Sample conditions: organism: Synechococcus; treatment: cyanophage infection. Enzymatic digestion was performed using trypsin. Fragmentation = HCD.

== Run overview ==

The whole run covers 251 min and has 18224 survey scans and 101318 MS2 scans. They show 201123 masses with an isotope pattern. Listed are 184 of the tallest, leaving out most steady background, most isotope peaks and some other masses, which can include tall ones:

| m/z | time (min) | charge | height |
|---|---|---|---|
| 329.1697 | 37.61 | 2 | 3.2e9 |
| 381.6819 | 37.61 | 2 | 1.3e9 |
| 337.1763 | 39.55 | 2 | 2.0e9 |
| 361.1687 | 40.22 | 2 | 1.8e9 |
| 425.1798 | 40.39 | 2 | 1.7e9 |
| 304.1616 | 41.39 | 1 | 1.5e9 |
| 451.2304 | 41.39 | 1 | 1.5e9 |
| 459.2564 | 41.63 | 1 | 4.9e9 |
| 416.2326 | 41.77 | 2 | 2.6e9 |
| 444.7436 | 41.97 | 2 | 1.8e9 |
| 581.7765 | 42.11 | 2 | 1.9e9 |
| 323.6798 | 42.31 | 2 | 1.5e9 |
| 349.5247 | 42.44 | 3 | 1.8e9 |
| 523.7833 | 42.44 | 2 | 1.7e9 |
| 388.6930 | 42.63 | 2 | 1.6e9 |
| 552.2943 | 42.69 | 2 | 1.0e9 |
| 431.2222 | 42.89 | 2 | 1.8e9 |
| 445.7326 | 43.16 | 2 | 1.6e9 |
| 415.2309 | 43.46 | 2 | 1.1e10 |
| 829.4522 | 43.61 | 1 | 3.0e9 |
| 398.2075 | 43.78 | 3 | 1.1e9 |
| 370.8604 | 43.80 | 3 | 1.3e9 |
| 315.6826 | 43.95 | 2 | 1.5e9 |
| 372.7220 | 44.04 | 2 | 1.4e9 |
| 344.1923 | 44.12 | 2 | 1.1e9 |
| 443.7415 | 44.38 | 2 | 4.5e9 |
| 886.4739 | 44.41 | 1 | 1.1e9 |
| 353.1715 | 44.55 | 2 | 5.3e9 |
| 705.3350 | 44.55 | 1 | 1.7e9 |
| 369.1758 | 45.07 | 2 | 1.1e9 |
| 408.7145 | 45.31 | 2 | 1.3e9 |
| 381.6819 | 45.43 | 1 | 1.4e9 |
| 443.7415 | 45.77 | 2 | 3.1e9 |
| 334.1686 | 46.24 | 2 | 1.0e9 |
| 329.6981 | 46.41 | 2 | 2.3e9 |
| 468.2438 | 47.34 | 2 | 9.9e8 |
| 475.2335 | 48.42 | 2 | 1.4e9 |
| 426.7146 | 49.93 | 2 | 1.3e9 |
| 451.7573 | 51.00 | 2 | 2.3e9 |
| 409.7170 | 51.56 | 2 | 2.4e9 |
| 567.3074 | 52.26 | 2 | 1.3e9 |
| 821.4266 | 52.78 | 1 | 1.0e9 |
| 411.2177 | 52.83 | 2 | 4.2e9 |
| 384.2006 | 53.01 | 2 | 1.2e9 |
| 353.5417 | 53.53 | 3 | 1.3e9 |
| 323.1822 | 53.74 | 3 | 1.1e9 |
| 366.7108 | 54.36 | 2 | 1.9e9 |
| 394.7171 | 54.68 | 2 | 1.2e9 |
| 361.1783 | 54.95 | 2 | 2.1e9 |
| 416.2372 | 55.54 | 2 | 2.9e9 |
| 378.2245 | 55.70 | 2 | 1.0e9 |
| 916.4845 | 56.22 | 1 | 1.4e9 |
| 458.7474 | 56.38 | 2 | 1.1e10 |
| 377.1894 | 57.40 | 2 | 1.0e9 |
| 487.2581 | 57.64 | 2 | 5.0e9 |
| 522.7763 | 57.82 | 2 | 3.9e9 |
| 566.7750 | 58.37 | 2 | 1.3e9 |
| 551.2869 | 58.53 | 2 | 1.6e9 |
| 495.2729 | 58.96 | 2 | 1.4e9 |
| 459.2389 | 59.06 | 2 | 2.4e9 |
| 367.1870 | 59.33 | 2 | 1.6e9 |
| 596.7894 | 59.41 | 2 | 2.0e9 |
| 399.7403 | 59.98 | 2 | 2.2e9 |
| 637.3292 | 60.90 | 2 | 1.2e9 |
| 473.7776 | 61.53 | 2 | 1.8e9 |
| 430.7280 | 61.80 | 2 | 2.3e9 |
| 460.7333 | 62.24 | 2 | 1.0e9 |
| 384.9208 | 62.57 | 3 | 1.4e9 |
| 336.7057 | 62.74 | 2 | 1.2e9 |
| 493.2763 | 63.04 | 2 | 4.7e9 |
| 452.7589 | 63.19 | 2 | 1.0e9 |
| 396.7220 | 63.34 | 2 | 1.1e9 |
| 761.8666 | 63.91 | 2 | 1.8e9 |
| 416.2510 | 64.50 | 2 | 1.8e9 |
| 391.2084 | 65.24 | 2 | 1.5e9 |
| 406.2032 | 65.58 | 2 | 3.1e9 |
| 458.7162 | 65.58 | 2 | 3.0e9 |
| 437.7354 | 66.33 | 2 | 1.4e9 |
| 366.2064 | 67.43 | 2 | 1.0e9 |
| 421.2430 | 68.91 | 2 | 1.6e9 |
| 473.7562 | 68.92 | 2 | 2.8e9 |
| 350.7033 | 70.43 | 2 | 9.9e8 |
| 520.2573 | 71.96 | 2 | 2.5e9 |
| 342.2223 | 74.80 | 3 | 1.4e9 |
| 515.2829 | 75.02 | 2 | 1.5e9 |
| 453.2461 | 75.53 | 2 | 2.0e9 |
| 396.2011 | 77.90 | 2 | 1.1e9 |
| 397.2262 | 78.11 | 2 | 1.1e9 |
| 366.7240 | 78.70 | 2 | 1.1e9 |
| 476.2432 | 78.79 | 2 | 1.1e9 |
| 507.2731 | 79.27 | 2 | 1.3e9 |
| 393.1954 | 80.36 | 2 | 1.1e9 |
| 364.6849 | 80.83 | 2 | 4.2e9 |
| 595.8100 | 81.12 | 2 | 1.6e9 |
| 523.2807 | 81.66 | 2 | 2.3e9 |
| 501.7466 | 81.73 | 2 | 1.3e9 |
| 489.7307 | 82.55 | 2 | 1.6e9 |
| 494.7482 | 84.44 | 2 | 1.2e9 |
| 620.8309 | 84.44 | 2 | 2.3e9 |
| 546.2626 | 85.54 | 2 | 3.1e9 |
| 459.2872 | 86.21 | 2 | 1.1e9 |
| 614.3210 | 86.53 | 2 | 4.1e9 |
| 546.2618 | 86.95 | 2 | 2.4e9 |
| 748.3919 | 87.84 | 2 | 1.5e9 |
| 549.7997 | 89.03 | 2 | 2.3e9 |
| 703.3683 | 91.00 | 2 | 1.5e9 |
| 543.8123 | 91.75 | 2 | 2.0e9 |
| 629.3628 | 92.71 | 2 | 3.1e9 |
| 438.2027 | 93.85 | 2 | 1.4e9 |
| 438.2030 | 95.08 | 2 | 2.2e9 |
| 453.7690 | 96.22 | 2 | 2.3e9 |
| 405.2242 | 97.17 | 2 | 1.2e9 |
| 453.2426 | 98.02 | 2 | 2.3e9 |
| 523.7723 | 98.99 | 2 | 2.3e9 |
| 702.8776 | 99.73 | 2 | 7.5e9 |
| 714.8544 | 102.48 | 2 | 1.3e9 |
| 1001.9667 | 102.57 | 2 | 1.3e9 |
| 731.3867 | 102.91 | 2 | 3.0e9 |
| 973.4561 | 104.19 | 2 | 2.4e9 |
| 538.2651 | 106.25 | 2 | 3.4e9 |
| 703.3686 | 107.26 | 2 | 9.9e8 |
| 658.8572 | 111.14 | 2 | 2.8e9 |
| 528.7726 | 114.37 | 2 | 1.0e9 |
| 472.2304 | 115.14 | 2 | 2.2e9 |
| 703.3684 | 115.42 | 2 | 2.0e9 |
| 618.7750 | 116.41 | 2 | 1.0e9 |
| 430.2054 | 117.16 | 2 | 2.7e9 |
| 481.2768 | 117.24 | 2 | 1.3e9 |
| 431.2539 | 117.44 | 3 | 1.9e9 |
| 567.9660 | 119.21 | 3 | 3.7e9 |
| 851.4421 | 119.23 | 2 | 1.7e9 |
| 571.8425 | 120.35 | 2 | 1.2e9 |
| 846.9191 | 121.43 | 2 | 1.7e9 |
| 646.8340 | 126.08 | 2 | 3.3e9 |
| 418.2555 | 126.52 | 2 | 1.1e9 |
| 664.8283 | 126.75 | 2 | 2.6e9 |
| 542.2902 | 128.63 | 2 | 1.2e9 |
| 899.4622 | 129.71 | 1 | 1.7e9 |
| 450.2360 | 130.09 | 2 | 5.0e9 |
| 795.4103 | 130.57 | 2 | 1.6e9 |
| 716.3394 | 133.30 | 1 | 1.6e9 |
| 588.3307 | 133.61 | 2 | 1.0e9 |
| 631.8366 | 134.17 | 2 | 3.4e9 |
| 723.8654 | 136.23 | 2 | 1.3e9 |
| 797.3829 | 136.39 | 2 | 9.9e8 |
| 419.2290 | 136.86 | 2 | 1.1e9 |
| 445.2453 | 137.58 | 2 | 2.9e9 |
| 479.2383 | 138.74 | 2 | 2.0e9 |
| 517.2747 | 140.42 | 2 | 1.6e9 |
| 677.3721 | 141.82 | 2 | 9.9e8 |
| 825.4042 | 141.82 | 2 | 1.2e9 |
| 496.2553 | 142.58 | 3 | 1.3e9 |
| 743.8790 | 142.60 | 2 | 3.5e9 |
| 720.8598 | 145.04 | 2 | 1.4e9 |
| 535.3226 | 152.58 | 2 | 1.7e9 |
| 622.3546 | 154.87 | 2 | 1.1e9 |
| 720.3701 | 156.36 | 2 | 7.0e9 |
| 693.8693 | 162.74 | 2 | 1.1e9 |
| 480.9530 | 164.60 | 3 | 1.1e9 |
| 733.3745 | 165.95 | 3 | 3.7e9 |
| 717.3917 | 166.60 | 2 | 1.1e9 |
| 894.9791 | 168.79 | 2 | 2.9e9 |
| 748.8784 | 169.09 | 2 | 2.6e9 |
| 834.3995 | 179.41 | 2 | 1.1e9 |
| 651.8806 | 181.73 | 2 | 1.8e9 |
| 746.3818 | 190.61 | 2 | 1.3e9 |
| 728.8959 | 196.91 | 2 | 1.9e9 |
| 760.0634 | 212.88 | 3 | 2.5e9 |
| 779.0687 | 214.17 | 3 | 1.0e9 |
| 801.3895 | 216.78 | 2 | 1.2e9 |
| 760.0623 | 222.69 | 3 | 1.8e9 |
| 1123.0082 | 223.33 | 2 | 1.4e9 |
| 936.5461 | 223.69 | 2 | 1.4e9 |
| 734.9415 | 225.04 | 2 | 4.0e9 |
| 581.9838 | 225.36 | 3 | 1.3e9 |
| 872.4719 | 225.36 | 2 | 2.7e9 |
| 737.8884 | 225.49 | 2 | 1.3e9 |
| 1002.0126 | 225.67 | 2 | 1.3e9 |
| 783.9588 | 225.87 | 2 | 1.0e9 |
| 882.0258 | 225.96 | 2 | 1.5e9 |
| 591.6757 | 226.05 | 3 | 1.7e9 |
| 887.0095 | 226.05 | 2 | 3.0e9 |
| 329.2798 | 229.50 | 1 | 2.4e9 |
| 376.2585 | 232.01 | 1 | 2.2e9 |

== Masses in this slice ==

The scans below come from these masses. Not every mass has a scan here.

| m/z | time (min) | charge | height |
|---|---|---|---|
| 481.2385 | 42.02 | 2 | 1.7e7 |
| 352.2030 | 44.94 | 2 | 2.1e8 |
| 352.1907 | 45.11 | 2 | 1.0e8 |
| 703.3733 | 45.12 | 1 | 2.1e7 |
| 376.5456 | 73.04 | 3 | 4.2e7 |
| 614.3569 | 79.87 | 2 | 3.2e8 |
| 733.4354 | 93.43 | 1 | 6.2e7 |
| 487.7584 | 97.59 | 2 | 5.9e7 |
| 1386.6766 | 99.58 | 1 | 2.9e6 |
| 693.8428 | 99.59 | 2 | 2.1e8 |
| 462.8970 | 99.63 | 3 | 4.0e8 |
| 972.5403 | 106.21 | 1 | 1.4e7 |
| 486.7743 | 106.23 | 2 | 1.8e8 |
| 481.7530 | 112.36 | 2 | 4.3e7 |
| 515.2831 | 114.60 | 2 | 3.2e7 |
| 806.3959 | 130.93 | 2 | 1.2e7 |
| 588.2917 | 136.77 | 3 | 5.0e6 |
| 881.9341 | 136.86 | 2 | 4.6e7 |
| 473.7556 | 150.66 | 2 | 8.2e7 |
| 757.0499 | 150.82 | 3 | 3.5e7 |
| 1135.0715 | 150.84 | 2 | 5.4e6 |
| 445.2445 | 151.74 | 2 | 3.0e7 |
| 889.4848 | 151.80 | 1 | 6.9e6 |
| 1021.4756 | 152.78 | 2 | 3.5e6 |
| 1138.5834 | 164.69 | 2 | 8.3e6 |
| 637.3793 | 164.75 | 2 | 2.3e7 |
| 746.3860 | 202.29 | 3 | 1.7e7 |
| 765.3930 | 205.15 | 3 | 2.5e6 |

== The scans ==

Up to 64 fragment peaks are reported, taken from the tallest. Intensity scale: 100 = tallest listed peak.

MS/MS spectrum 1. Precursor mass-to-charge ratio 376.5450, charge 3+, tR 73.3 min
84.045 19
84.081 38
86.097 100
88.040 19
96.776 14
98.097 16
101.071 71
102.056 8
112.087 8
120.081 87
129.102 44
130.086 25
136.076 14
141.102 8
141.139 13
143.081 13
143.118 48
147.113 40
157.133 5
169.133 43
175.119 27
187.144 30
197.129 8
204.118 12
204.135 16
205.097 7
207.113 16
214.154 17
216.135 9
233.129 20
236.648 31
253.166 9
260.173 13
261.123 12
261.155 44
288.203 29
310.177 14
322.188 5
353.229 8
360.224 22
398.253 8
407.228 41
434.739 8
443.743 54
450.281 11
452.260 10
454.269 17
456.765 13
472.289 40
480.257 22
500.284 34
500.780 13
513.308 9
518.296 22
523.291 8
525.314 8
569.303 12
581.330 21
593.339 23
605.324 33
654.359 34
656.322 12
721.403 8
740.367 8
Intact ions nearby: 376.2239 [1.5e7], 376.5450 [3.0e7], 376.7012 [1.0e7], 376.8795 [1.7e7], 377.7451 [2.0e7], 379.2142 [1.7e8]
Candidate: [+57.0215]-AIRPPEPYK [80%]
Interpreted peaks:
84.045 E-18 immonium
84.081 K-17 immonium
86.097 L/I immonium
101.071 a1
102.056 E immonium
112.087 R-17 immonium
129.102 y1-18
130.086 y1-17
136.076 Y immonium
147.113 y1
204.118 y3^2
214.154 a2
310.177 y2
398.253 b3
407.228 y3
434.739 y7-18^2
443.743 y7^2
480.257 internal RPPE
500.284 y8^2
721.403 b6

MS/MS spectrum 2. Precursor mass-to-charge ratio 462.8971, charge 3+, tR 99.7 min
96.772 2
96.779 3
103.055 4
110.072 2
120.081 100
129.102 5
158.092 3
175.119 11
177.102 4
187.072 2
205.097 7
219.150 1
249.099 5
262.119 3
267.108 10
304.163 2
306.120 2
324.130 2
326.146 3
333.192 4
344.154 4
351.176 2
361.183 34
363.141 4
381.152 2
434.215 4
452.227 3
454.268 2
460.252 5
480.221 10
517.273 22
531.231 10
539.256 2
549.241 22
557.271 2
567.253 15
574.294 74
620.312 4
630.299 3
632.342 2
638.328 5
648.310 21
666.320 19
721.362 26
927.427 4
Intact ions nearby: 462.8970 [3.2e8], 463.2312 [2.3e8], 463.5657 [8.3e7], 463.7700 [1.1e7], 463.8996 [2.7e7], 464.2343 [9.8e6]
Candidate: EHGGVSVFGGVGER [99%]
Interpreted peaks:
110.072 H immonium
120.081 F immonium
158.092 y1-17
175.119 y1
177.102 internal FG-28
187.072 internal GE
205.097 internal FG
249.099 b2-18
262.119 internal FGG
267.108 b2
304.163 y2
306.120 b3-18
324.130 b3
344.154 y3-17
351.176 internal HGGV
361.183 y3
363.141 b4-18
381.152 b4
452.227 a5
460.252 y4
480.221 b5
517.273 y5
539.256 a6
549.241 b6-18
557.271 y6-17
567.253 b6
574.294 y6
620.312 y13-18^2
638.328 a7
648.310 b7-18
666.320 b7
721.362 y7
927.427 b10

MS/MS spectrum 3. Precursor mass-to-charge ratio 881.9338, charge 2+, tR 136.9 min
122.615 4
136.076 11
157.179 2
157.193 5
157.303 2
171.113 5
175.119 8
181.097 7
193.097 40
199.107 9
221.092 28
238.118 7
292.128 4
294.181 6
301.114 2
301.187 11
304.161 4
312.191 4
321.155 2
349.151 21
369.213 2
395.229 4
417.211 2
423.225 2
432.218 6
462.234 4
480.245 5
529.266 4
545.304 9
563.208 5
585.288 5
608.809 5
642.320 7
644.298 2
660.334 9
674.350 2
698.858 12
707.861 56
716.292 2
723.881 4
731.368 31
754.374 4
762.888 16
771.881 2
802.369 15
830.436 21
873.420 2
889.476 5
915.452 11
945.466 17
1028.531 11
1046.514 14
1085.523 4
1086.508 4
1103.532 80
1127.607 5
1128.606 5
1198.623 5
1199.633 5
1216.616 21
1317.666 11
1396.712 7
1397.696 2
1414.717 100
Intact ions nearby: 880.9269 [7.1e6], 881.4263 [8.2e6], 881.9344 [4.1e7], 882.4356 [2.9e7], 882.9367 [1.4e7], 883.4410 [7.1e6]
Candidate: GYQPTLGTDVGELQER [99%]
Interpreted peaks:
136.076 Y immonium
171.113 internal LG
175.119 y1
181.097 internal PT-18
193.097 a2
199.107 internal PT
221.092 b2
292.128 internal YQ
294.181 internal PTL-18
304.161 y2
312.191 internal PTL
321.155 a3
349.151 b3
369.213 internal PTLG
432.218 y3
545.304 y4
585.288 internal PTLGTD
608.809 y11^2
642.320 b6-18
660.334 b6
674.350 y5
698.858 y13-18^2
707.861 y13^2
731.368 y6
762.888 y14-18^2
830.436 y7
873.420 prec-17^2
945.466 y8
1046.514 y9
1085.523 y10-18
1086.508 y10-17
1103.532 y10
1216.616 y11
1317.666 y12
1396.712 y13-18
1397.696 y13-17
1414.717 y13

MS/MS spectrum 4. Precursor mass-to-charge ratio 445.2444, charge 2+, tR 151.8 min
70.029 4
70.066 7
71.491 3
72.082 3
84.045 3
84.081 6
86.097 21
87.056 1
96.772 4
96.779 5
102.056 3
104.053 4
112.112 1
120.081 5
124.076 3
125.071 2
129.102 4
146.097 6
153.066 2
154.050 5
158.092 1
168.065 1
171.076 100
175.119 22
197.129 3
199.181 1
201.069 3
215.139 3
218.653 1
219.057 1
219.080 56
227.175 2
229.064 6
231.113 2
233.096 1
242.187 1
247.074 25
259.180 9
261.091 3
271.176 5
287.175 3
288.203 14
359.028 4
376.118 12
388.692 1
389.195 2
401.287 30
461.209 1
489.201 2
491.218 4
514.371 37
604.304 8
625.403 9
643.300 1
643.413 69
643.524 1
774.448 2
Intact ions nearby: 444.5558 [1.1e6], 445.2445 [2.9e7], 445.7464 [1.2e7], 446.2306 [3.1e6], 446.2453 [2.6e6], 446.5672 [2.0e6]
Candidate: DMEIILR [99%]
Interpreted peaks:
84.045 E-18 immonium
86.097 L/I immonium
102.056 E immonium
104.053 M immonium
158.092 y1-17
175.119 y1
199.181 internal II-28
219.080 a2
227.175 internal II
229.064 b2-18
233.096 internal ME-28
247.074 b2
261.091 internal ME
271.176 y2-17
288.203 y2
376.118 b3
401.287 y3
461.209 a4
489.201 b4
514.371 y4
625.403 y5-18
643.413 y5
774.448 y6

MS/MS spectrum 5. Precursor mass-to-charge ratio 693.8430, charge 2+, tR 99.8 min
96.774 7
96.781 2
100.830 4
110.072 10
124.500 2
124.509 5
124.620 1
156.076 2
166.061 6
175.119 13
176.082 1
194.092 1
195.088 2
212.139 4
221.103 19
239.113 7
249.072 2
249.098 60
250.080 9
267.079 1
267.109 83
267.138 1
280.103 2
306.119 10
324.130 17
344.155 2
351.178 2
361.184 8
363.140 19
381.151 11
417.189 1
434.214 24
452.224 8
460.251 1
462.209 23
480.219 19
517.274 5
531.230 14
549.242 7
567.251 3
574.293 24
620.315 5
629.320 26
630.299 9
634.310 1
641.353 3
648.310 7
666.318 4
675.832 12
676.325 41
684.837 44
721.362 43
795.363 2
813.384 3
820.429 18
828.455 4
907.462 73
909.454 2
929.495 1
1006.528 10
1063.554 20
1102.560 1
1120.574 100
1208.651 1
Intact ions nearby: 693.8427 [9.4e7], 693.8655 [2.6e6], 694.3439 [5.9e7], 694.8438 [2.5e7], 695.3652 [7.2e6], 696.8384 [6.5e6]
Same neutral mass as scan 2, at another charge and at about the same time. Recurring here: that scan's b6, b7, y1, y3, y4, y5, y6 and y7.
Candidate: EHGGVSVFGGVGER [99%]
Interpreted peaks:
110.072 H immonium
175.119 y1
195.088 internal HG
239.113 a2
249.098 b2-18
267.109 b2
306.119 b3-18
324.130 b3
344.155 y3-17
351.178 internal HGGV
361.184 y3
363.140 b4-18
381.151 b4
452.224 a5
460.251 y4
462.209 b5-18
480.219 b5
517.274 y5
549.242 b6-18
567.251 b6
574.293 y6
620.315 y13-18^2
629.320 y13^2
648.310 b7-18
666.318 b7
684.837 prec-18^2
721.362 y7
813.384 b8
820.429 y8
907.462 y9
1006.528 y10
1063.554 y11
1102.560 y12-18
1120.574 y12

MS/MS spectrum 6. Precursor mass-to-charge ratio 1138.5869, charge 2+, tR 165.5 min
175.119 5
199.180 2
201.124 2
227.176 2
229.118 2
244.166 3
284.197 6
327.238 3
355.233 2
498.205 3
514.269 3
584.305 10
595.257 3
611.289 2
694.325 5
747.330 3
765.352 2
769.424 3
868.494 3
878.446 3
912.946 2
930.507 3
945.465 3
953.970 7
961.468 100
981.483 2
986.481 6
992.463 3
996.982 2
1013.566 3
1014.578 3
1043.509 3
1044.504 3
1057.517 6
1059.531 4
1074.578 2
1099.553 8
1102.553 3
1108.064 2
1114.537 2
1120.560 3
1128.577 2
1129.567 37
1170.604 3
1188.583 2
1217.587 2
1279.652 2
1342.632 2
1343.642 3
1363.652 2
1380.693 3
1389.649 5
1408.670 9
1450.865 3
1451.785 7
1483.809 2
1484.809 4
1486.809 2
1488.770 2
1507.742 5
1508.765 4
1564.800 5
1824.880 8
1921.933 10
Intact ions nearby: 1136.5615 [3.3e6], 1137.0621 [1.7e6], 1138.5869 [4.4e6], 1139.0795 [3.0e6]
Candidate: none found

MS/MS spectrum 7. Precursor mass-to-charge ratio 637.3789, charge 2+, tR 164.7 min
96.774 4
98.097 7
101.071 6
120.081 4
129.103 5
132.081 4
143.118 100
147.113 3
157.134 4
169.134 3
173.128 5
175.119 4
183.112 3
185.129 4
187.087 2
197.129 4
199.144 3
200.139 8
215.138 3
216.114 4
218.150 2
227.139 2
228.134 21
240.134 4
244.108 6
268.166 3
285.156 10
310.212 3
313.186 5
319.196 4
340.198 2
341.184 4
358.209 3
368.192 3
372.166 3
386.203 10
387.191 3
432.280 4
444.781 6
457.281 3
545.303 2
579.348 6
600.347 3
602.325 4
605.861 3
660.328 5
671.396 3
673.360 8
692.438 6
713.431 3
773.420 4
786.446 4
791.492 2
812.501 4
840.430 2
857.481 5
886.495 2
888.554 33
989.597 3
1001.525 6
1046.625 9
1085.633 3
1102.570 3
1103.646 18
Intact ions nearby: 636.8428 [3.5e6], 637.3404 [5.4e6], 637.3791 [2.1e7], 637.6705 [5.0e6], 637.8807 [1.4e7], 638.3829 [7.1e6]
Candidate: [+57.0215]-LGGTPVIFLTAK [85%]
Interpreted peaks:
120.081 F immonium
129.103 y1-18
143.118 a1
147.113 y1
169.134 internal PV-28
197.129 internal PV
200.139 a2
215.138 internal LT
218.150 y2
228.134 b2
285.156 b3
310.212 internal PVI
319.196 y3
358.209 a4
368.192 b4-18
386.203 b4
432.280 y4
444.781 y8^2
457.281 internal PVIF
579.348 y5
692.438 y6
888.554 y8
989.597 y9
1046.625 y10
1085.633 y11-18
1103.646 y11

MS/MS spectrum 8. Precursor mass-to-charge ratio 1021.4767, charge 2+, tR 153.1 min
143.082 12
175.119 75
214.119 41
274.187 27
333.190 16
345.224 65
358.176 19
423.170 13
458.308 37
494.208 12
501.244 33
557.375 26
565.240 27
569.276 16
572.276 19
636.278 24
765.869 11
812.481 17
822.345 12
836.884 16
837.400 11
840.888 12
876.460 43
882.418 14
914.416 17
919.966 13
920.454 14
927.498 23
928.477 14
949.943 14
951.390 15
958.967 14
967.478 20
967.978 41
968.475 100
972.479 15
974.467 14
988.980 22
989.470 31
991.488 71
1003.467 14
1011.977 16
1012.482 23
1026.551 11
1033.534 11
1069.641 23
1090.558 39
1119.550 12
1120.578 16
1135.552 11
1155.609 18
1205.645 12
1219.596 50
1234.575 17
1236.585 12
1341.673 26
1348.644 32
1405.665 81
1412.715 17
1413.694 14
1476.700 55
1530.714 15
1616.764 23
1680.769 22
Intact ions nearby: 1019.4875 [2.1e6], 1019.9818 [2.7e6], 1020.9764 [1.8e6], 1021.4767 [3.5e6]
Candidate: AASFGMAGEEVDGM[+15.9949]DVLAVR selected as M+1 [99%]
Interpreted peaks:
143.082 b2
175.119 y1
274.187 y2
345.224 y3
423.170 internal SFGM
458.308 y4
557.375 y5
565.240 b6
636.278 b7
822.345 b9
876.460 y8
949.943 y18^2
951.390 b10
974.467 y9-17
991.488 y9
1026.551 y10-64
1090.558 y10
1219.596 y11
1341.673 y13-64
1348.644 y12
1405.665 y13
1476.700 y14

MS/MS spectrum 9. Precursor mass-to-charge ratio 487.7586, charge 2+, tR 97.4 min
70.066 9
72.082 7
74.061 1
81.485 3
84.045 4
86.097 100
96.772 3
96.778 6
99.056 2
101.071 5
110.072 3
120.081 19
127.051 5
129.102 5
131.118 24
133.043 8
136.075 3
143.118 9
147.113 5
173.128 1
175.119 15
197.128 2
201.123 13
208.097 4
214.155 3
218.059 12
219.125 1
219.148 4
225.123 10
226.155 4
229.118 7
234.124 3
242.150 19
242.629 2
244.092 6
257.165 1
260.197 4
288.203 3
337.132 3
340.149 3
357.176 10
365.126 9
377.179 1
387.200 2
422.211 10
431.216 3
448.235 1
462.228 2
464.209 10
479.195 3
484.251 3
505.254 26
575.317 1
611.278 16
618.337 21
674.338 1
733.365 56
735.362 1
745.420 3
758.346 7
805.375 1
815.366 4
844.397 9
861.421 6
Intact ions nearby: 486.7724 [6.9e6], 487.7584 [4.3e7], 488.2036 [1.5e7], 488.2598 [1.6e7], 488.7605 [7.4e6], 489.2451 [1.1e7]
Candidate: LQDIGC[+57.0215]LR [99%]
Interpreted peaks:
84.045 Q-17 immonium
86.097 L/I immonium
101.071 Q immonium
133.043 C(cam) immonium
175.119 y1
201.123 internal DI-28
214.155 a2
218.059 internal GC[+57.0215]
225.123 b2-17
229.118 internal DI
242.150 b2
244.092 internal QD
288.203 y2
340.149 b3-17
357.176 b3
422.211 y7-18^2
431.216 y7^2
448.235 y3
505.254 y4
618.337 y5
733.365 y6
844.397 y7-17
861.421 y7

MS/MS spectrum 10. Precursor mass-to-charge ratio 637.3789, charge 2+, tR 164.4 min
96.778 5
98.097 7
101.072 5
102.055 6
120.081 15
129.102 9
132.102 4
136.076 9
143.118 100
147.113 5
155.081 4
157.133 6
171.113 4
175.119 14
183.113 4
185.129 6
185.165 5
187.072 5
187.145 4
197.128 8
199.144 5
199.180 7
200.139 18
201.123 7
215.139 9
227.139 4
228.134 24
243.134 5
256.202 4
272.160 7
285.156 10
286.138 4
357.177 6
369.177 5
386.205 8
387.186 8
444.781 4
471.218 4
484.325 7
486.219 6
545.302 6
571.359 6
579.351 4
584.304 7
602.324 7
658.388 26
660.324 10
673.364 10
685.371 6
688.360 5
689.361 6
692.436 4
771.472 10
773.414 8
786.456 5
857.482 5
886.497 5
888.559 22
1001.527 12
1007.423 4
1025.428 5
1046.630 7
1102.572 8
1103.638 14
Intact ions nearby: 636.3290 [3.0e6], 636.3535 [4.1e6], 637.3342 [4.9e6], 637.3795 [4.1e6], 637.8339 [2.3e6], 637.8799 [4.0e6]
Same precursor as scan 7 and at about the same time. The peaks in common include that scan's b4, y1, y5, y6, y8, y8^2, y10 and y11.
Candidate: [+57.0215]-LGGTPVIFLTAK [85%]
Interpreted peaks:
120.081 F immonium
129.102 y1-18
143.118 a1
147.113 y1
171.113 b1
187.145 internal LT-28
197.128 internal PV
200.139 a2
201.123 y2-17
215.139 internal LT
228.134 b2
285.156 b3
386.205 b4
444.781 y8^2
579.351 y5
692.436 y6
888.559 y8
1046.630 y10
1103.638 y11

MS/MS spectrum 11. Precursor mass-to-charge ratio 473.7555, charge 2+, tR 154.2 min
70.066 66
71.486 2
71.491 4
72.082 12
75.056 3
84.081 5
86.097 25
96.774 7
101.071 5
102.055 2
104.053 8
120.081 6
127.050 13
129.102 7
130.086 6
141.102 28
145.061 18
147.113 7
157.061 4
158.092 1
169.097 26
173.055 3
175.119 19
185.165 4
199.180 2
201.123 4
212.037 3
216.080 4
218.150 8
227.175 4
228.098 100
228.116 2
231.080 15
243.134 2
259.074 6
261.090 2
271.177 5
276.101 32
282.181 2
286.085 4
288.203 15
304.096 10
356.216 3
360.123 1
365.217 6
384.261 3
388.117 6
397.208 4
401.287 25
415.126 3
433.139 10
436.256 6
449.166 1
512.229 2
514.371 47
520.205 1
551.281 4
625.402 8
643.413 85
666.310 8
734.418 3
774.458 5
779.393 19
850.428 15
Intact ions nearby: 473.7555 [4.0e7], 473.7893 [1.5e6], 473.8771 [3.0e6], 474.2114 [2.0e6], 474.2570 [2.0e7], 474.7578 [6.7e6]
Compared with scan 4, this peptide measures about 57.02 Da heavier. The peaks in common include scan 4's y1, y2, y3, y4, y5 and y6. Moved by the same mass: that scan's b2 to 304.096, b3 to 433.139.
Candidate: [+57.0215]-DMEIILR [80%] / D[+57.0215]MEIILR [10%]
The doubt is over which residue is modified.
Interpreted peaks (best match):
86.097 L/I immonium
102.055 E immonium
104.053 M immonium
145.061 a1
158.092 y1-17
173.055 b1
175.119 y1
199.180 internal II-28
227.175 internal II
243.134 internal EI
261.090 internal ME
271.177 y2-17
276.101 a2
286.085 b2-18
288.203 y2
304.096 b2
356.216 internal EII
384.261 y3-17
401.287 y3
415.126 b3-18
433.139 b3
514.371 y4
625.402 y5-18
643.413 y5
774.458 y6

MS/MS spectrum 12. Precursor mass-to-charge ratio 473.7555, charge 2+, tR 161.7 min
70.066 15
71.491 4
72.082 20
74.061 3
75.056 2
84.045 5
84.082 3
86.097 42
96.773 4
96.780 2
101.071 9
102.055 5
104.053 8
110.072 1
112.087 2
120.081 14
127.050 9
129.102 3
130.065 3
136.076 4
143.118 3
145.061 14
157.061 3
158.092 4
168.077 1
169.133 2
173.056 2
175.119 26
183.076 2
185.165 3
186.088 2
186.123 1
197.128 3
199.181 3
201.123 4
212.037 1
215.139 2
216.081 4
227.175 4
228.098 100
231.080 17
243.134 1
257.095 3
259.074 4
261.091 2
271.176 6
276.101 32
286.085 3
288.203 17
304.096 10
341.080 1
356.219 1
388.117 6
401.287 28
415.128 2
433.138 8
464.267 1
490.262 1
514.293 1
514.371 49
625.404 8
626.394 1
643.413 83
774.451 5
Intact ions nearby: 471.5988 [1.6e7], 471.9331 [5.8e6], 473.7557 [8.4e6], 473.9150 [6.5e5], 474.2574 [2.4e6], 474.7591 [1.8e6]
Against scan 4, this peptide measures about 57.02 Da heavier. Recurring here: scan 4's y1, y2, y3, y4, y5 and y6. Shifted by that mass: scan 4's b2 to 304.096, b3 to 433.138.
Candidate: [+57.0215]-DMEIILR [70%] / D[+57.0215]MEIILR [15%]
The doubt is over which residue is modified.
Interpreted peaks (best match):
84.045 E-18 immonium
86.097 L/I immonium
102.055 E immonium
104.053 M immonium
112.087 R-17 immonium
145.061 a1
158.092 y1-17
173.056 b1
175.119 y1
199.181 internal II-28
215.139 internal EI-28
227.175 internal II
243.134 internal EI
261.091 internal ME
271.176 y2-17
276.101 a2
286.085 b2-18
288.203 y2
304.096 b2
356.219 internal EII
401.287 y3
415.128 b3-18
433.138 b3
514.371 y4
625.404 y5-18
643.413 y5
774.451 y6

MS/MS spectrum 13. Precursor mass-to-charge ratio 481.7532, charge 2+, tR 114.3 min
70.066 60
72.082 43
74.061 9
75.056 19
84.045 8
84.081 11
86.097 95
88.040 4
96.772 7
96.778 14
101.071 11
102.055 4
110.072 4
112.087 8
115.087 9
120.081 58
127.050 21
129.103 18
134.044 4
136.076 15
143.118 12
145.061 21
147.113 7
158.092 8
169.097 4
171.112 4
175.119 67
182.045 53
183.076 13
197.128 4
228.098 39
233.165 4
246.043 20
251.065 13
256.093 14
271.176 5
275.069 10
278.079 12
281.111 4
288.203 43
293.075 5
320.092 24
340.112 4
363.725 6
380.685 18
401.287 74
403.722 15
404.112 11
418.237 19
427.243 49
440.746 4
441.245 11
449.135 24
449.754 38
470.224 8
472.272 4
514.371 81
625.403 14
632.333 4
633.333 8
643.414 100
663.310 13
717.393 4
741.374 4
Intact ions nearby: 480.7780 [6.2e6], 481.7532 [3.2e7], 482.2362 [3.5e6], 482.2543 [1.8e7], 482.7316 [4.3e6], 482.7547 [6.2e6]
Relative to scan 4, the neutral mass is about 73.02 Da heavier. The peaks in common include that scan's y1, y2, y3, y4 and y5. Shifted by that mass: that scan's b2 to 320.092, b3 to 449.135.
Candidate: [+57.0215]-DM[+15.9949]EIILR [85%]
Interpreted peaks:
84.045 E-18 immonium
86.097 L/I immonium
88.040 D immonium
102.055 E immonium
112.087 R-17 immonium
145.061 a1
158.092 y1-17
175.119 y1
256.093 b2-64
271.176 y2-17
288.203 y2
320.092 b2
401.287 y3
449.135 b3
449.754 prec-64^2
514.371 y4
625.403 y5-18
643.414 y5

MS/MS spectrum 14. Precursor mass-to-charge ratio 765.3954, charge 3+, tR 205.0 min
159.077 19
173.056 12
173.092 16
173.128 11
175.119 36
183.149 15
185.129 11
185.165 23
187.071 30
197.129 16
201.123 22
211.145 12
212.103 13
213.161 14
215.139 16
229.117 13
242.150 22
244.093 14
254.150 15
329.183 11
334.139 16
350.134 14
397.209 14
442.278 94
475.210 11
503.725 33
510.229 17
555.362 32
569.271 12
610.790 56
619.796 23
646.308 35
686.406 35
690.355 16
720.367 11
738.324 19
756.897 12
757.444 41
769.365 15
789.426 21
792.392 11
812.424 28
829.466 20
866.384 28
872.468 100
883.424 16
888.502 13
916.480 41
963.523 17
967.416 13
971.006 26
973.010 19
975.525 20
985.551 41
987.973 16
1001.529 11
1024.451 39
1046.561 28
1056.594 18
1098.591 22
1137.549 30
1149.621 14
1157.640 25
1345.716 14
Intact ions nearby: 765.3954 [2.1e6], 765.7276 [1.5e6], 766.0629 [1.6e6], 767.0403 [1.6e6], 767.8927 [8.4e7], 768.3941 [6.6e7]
Candidate: SVH[+57.0215]EPMQTGITAIDAMIPIGR [45%] / [+57.0215]-SVHEPMQTGITAIDAMIPIGR [20%] / SVHE[+57.0215]PMQTGITAIDAMIPIGR [10%]
The doubt is over which residue is modified.
Interpreted peaks (best match):
159.077 internal TG
173.092 internal TA
175.119 y1
183.149 internal IP-28
185.129 internal AI
187.071 internal DA
197.129 internal IT-18
201.123 internal ID-28
211.145 internal IP
215.139 internal IT
229.117 internal ID
442.278 y4
475.210 b8-18^2
503.725 b9-18^2
510.229 b4
555.362 y5
569.271 b10^2
610.790 b11-18^2
619.796 b11^2
646.308 b12-18^2
686.406 y6
738.324 b6
757.444 y7
769.365 b14^2
866.384 b7
872.468 y8
985.551 y9
1024.451 b9
1056.594 y10
1137.549 b10
1157.640 y11

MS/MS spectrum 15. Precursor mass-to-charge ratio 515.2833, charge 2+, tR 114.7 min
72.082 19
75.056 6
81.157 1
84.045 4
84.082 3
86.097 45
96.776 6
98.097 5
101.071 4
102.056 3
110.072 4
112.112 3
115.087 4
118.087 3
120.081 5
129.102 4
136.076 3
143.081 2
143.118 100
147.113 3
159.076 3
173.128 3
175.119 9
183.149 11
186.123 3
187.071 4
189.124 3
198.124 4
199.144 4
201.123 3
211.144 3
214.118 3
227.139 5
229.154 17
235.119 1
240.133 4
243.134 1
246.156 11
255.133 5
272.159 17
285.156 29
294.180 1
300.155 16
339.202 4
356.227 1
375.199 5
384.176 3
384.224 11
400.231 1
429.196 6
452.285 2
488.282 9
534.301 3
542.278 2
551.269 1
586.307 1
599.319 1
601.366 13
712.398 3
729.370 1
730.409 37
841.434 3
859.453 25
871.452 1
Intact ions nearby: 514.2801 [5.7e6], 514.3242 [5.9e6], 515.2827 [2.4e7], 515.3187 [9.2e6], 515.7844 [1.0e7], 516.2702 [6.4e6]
Candidate: [+57.0215]-IEELLEAR [85%]
Interpreted peaks:
84.045 E-18 immonium
86.097 L/I immonium
102.056 E immonium
143.118 a1
175.119 y1
243.134 internal EL
246.156 y2
272.159 a2
300.155 b2
375.199 y3
429.196 b3
488.282 y4
542.278 b4
601.366 y5
712.398 y6-18
730.409 y6
841.434 y7-18
859.453 y7

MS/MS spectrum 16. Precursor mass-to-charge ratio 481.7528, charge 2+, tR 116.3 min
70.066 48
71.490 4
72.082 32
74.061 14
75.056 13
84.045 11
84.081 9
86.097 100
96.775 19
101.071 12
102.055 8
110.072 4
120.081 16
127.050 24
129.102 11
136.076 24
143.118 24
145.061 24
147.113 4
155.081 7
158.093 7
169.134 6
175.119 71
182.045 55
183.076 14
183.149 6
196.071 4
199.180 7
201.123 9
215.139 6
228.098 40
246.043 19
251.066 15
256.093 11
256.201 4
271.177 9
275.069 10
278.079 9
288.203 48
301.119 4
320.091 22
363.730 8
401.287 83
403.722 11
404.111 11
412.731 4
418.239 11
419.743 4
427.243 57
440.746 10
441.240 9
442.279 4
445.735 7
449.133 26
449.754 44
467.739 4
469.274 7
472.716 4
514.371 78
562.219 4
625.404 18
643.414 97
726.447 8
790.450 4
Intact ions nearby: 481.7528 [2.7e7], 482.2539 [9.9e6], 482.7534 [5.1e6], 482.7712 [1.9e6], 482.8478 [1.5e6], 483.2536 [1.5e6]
Same precursor as scan 13, but 2 min later. Recurring here: scan 13's b2, b3, y1, y2, y3, y4 and y5.
Candidate: [+57.0215]-DM[+15.9949]EIILR [85%]
Interpreted peaks:
84.045 E-18 immonium
86.097 L/I immonium
102.055 E immonium
145.061 a1
158.093 y1-17
175.119 y1
256.093 b2-64
271.177 y2-17
288.203 y2
320.091 b2
401.287 y3
449.133 b3
449.754 prec-64^2
514.371 y4
562.219 b4
625.404 y5-18
643.414 y5
726.447 y6-64
790.450 y6

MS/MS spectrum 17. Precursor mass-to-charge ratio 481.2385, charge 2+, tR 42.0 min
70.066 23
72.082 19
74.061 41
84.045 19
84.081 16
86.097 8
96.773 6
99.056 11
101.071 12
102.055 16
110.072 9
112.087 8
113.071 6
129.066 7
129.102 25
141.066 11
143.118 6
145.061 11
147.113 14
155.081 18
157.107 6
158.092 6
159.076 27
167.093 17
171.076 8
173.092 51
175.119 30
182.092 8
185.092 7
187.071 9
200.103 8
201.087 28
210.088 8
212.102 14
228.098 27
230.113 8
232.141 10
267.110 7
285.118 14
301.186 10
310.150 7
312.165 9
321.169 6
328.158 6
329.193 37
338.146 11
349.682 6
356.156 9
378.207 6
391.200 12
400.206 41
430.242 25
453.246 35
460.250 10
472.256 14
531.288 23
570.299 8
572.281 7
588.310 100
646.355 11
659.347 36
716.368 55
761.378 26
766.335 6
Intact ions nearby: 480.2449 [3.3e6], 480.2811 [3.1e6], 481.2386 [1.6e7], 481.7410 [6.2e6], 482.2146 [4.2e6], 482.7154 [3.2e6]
Candidate: GSTGAGTTPGR [99%]
Interpreted peaks:
70.066 P immonium
74.061 T immonium
101.071 internal GA-28
112.087 R-17 immonium
129.066 internal GA
141.066 internal TG-18
145.061 b2
155.081 internal PG
157.107 y1-18
158.092 y1-17
159.076 internal TG
175.119 y1
212.102 internal TGA-18
228.098 b3-18
230.113 internal TGA
232.141 y2
285.118 b4-18
312.165 y3-17
321.169 y7-18^2
329.193 y3
349.682 y8-18^2
356.156 b5-18
400.206 y9-18^2
430.242 y4
531.288 y5
570.299 y6-18
588.310 y6
659.347 y7
716.368 y8

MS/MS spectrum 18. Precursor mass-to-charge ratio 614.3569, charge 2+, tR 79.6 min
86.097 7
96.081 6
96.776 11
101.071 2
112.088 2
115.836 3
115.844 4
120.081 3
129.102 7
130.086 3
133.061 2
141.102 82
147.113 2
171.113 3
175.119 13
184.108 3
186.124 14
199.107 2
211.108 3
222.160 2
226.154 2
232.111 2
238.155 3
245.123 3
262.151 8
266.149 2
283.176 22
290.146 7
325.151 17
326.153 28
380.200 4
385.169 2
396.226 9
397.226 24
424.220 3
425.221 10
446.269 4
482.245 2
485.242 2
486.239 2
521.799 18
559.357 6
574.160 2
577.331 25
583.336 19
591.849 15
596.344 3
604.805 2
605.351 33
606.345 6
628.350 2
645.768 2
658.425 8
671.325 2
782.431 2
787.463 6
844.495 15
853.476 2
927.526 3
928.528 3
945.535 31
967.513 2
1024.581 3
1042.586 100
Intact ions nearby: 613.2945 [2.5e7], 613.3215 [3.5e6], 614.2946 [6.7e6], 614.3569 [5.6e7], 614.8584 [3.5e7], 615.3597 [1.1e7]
Candidate: [+57.0215]-KPTGEVLAISR [50%] / K[+57.0215]PTGEVLAISR [40%]
The doubt is over which residue is modified.
Interpreted peaks (best match):
86.097 L/I immonium
112.088 R-17 immonium
171.113 internal PT-28
175.119 y1
186.124 b1
199.107 internal PT
245.123 y2-17
262.151 y2
266.149 b2-17
283.176 b2
385.169 internal PTGE
424.220 b4-17
446.269 y4
521.799 y10^2
559.357 y5
605.351 prec-18^2
658.425 y6
782.431 b7
787.463 y7
844.495 y8
853.476 b8
927.526 y9-18
945.535 y9
1024.581 y10-18
1042.586 y10

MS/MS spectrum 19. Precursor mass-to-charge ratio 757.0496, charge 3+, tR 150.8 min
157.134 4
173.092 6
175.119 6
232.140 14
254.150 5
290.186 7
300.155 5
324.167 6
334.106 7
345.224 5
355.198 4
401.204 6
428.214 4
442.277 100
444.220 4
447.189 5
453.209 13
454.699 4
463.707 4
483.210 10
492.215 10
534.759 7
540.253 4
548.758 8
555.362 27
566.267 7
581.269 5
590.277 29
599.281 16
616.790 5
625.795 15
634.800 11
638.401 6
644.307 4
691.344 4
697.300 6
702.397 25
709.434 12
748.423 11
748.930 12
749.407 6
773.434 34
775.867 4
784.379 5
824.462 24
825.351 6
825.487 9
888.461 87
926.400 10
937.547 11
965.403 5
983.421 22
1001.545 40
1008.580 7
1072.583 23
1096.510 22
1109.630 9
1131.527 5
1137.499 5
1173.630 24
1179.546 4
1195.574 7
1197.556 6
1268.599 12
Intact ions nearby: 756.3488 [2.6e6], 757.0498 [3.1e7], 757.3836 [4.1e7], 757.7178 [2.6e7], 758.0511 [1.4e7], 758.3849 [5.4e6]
Candidate: SVHEPM[+15.9949]QTGITAIDAM[+15.9949]IPIGR [99%]
Interpreted peaks:
173.092 internal TA
175.119 y1
232.140 y2
300.155 internal AID
324.167 b3
334.106 internal DAM[+15.9949]
345.224 y3
401.204 internal TAID
442.277 y4
447.189 internal IDAM[+15.9949]
453.209 b4
454.699 b8-18^2
463.707 b8^2
483.210 b9-18^2
492.215 b9^2
548.758 b10^2
555.362 y5
590.277 b11-18^2
599.281 b11^2
625.795 b12-18^2
634.800 b12^2
638.401 y6-64
644.307 internal PM[+15.9949]QTGI
691.344 b13^2
697.300 b6
702.397 y6
709.434 y7-64
773.434 y7
775.867 b15-17^2
784.379 b15^2
824.462 y8-64
825.351 b7
888.461 y8
926.400 b8
937.547 y9-64
983.421 b9
1001.545 y9
1008.580 y10-64
1072.583 y10
1096.510 b10
1109.630 y11-64
1173.630 y11
1179.546 b11-18
1197.556 b11
1268.599 b12

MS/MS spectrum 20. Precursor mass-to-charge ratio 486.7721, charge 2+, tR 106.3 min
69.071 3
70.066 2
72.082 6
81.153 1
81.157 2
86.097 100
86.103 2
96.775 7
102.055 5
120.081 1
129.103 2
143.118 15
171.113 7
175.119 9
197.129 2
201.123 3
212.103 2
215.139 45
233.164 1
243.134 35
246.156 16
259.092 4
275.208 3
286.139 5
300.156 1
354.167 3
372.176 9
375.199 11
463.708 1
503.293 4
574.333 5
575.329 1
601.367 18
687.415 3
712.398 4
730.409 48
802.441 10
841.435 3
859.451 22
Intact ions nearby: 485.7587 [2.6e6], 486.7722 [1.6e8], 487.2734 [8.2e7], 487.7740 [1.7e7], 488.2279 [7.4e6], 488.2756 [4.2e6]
Compared with scan 15, this peptide measures about 57.02 Da lighter. Recurring here: scan 15's y1, y2, y3, y5, y6 and y7. Shifted by that mass: that scan's b2 to 243.134, b3 to 372.176.
Candidate: IEELLEAR [99%]
Interpreted peaks:
86.097 L/I immonium
102.055 E immonium
175.119 y1
215.139 a2
243.134 b2
246.156 y2
259.092 internal EE
354.167 b3-18
372.176 b3
375.199 y3
601.367 y5
712.398 y6-18
730.409 y6
841.435 y7-18
859.451 y7

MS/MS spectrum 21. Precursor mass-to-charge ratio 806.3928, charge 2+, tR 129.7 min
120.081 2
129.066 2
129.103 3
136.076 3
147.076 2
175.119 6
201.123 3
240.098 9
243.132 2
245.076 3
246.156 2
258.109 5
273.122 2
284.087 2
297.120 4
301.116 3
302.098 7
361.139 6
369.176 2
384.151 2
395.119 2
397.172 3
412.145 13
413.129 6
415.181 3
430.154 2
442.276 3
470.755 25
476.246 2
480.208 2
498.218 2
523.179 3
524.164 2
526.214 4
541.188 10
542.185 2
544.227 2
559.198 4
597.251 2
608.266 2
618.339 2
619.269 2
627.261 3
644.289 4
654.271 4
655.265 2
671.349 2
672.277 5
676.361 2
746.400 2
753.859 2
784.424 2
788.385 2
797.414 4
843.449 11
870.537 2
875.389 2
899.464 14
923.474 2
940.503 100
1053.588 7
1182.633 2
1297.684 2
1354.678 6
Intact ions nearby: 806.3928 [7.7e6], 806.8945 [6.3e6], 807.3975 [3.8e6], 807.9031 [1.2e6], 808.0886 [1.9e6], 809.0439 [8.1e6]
Candidate: EQGDELPPGANMVVR [99%]
Interpreted peaks:
129.066 internal GA
175.119 y1
240.098 b2-18
243.132 internal EL
245.076 internal DE
258.109 b2
284.087 internal GDE-18
297.120 b3-18
301.116 internal QGD
302.098 internal GDE
412.145 b4-18
413.129 b4-17
415.181 internal GDEL
430.154 b4
470.755 y9^2
541.188 b5-18
559.198 b5
618.339 y5
644.289 a6
654.271 b6-18
672.277 b6
746.400 y7
843.449 y8
923.474 y9-17
940.503 y9
1053.588 y10
1182.633 y11
1354.678 y13

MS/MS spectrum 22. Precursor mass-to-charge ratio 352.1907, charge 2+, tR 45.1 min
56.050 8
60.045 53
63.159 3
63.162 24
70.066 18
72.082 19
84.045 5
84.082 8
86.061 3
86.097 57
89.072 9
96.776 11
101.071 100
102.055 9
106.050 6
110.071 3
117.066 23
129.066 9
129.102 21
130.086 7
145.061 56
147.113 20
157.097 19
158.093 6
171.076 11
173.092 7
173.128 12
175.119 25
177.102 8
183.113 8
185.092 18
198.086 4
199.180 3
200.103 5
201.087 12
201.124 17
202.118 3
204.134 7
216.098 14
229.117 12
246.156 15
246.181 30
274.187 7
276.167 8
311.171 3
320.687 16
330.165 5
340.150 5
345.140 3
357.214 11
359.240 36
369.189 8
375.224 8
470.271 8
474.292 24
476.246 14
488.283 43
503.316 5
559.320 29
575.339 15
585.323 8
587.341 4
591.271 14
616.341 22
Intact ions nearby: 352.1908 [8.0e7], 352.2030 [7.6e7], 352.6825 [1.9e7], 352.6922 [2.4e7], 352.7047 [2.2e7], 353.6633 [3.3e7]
Candidate: SGAELAR [99%]
Interpreted peaks:
60.045 a1
84.045 E-18 immonium
86.097 L/I immonium
102.055 E immonium
117.066 a2
145.061 b2
158.093 y1-17
175.119 y1
198.086 b3-18
216.098 b3
246.156 y2
345.140 b4
359.240 y3
470.271 y4-18
488.283 y4
559.320 y5
616.341 y6

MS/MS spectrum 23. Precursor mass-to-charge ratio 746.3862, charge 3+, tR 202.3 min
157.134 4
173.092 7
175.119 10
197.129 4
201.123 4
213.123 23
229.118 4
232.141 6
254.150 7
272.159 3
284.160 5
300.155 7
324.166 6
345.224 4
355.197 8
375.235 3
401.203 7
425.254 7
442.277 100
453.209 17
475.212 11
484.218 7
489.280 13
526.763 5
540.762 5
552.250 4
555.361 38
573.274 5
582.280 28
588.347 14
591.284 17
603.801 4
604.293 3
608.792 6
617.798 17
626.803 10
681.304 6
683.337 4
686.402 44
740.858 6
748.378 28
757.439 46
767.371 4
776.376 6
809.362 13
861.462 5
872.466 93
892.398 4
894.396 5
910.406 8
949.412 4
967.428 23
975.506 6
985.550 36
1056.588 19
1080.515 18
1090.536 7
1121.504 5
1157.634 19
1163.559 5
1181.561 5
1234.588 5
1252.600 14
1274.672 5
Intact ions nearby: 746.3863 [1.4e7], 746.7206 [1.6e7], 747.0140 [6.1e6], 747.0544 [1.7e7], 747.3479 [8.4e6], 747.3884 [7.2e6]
Relative to scan 19, this peptide measures about 31.99 Da lighter. Recurring here: that scan's b3, b4, y1, y2, y3, y4 and y5.
Candidate: SVHEPMQTGITAIDAMIPIGR [99%]
Interpreted peaks:
173.092 internal TA
175.119 y1
201.123 internal ID-28
229.118 internal ID
232.141 y2
254.150 internal TGI-18
272.159 internal TGI
300.155 internal AID
324.166 b3
345.224 y3
401.203 internal TAID
425.254 y4-17
442.277 y4
453.209 b4
475.212 b9-18^2
484.218 b9^2
540.762 b10^2
555.361 y5
582.280 b11-18^2
591.284 b11^2
617.798 b12-18^2
626.803 b12^2
681.304 b6
686.402 y6
740.858 b14^2
757.439 y7
767.371 b15-18^2
776.376 b15^2
809.362 b7
872.466 y8
892.398 b8-18
910.406 b8
949.412 b9-18
967.428 b9
985.550 y9
1056.588 y10
1080.515 b10
1157.634 y11
1163.559 b11-18
1181.561 b11
1234.588 b12-18
1252.600 b12

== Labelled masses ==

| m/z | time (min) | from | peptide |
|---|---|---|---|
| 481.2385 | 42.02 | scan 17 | GSTGAGTTPGR |
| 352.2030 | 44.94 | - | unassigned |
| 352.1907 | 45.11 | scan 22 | SGAELAR |
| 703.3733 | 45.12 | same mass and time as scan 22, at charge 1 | SGAELAR |
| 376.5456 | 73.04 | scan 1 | [+57.0215]-AIRPPEPYK (uncertain) |
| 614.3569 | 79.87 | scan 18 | [+57.0215]-KPTGEVLAISR (site uncertain) |
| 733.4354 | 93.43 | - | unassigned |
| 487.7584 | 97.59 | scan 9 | LQDIGC[+57.0215]LR |
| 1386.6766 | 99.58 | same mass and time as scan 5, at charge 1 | EHGGVSVFGGVGER |
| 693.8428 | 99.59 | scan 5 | EHGGVSVFGGVGER |
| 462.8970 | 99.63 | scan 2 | EHGGVSVFGGVGER |
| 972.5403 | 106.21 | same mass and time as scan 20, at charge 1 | IEELLEAR |
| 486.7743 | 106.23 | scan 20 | IEELLEAR |
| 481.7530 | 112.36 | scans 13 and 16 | [+57.0215]-DM[+15.9949]EIILR |
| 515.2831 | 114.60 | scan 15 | [+57.0215]-IEELLEAR |
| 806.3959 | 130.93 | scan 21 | EQGDELPPGANMVVR |
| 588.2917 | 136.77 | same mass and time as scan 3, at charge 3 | GYQPTLGTDVGELQER |
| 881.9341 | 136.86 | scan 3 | GYQPTLGTDVGELQER |
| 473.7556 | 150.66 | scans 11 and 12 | [+57.0215]-DMEIILR (site uncertain) |
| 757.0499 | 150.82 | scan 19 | SVHEPM[+15.9949]QTGITAIDAM[+15.9949]IPIGR |
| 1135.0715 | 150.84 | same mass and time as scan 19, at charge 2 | SVHEPM[+15.9949]QTGITAIDAM[+15.9949]IPIGR |
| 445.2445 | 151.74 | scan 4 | DMEIILR |
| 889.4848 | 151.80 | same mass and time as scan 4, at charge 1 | DMEIILR |
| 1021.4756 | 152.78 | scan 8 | AASFGMAGEEVDGM[+15.9949]DVLAVR selected as M+1 |
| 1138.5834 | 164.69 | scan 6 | unassigned |
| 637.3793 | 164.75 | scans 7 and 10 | [+57.0215]-LGGTPVIFLTAK |
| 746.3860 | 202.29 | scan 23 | SVHEPMQTGITAIDAMIPIGR |
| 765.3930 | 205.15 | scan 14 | SVH[+57.0215]EPMQTGITAIDAMIPIGR (only a guess) |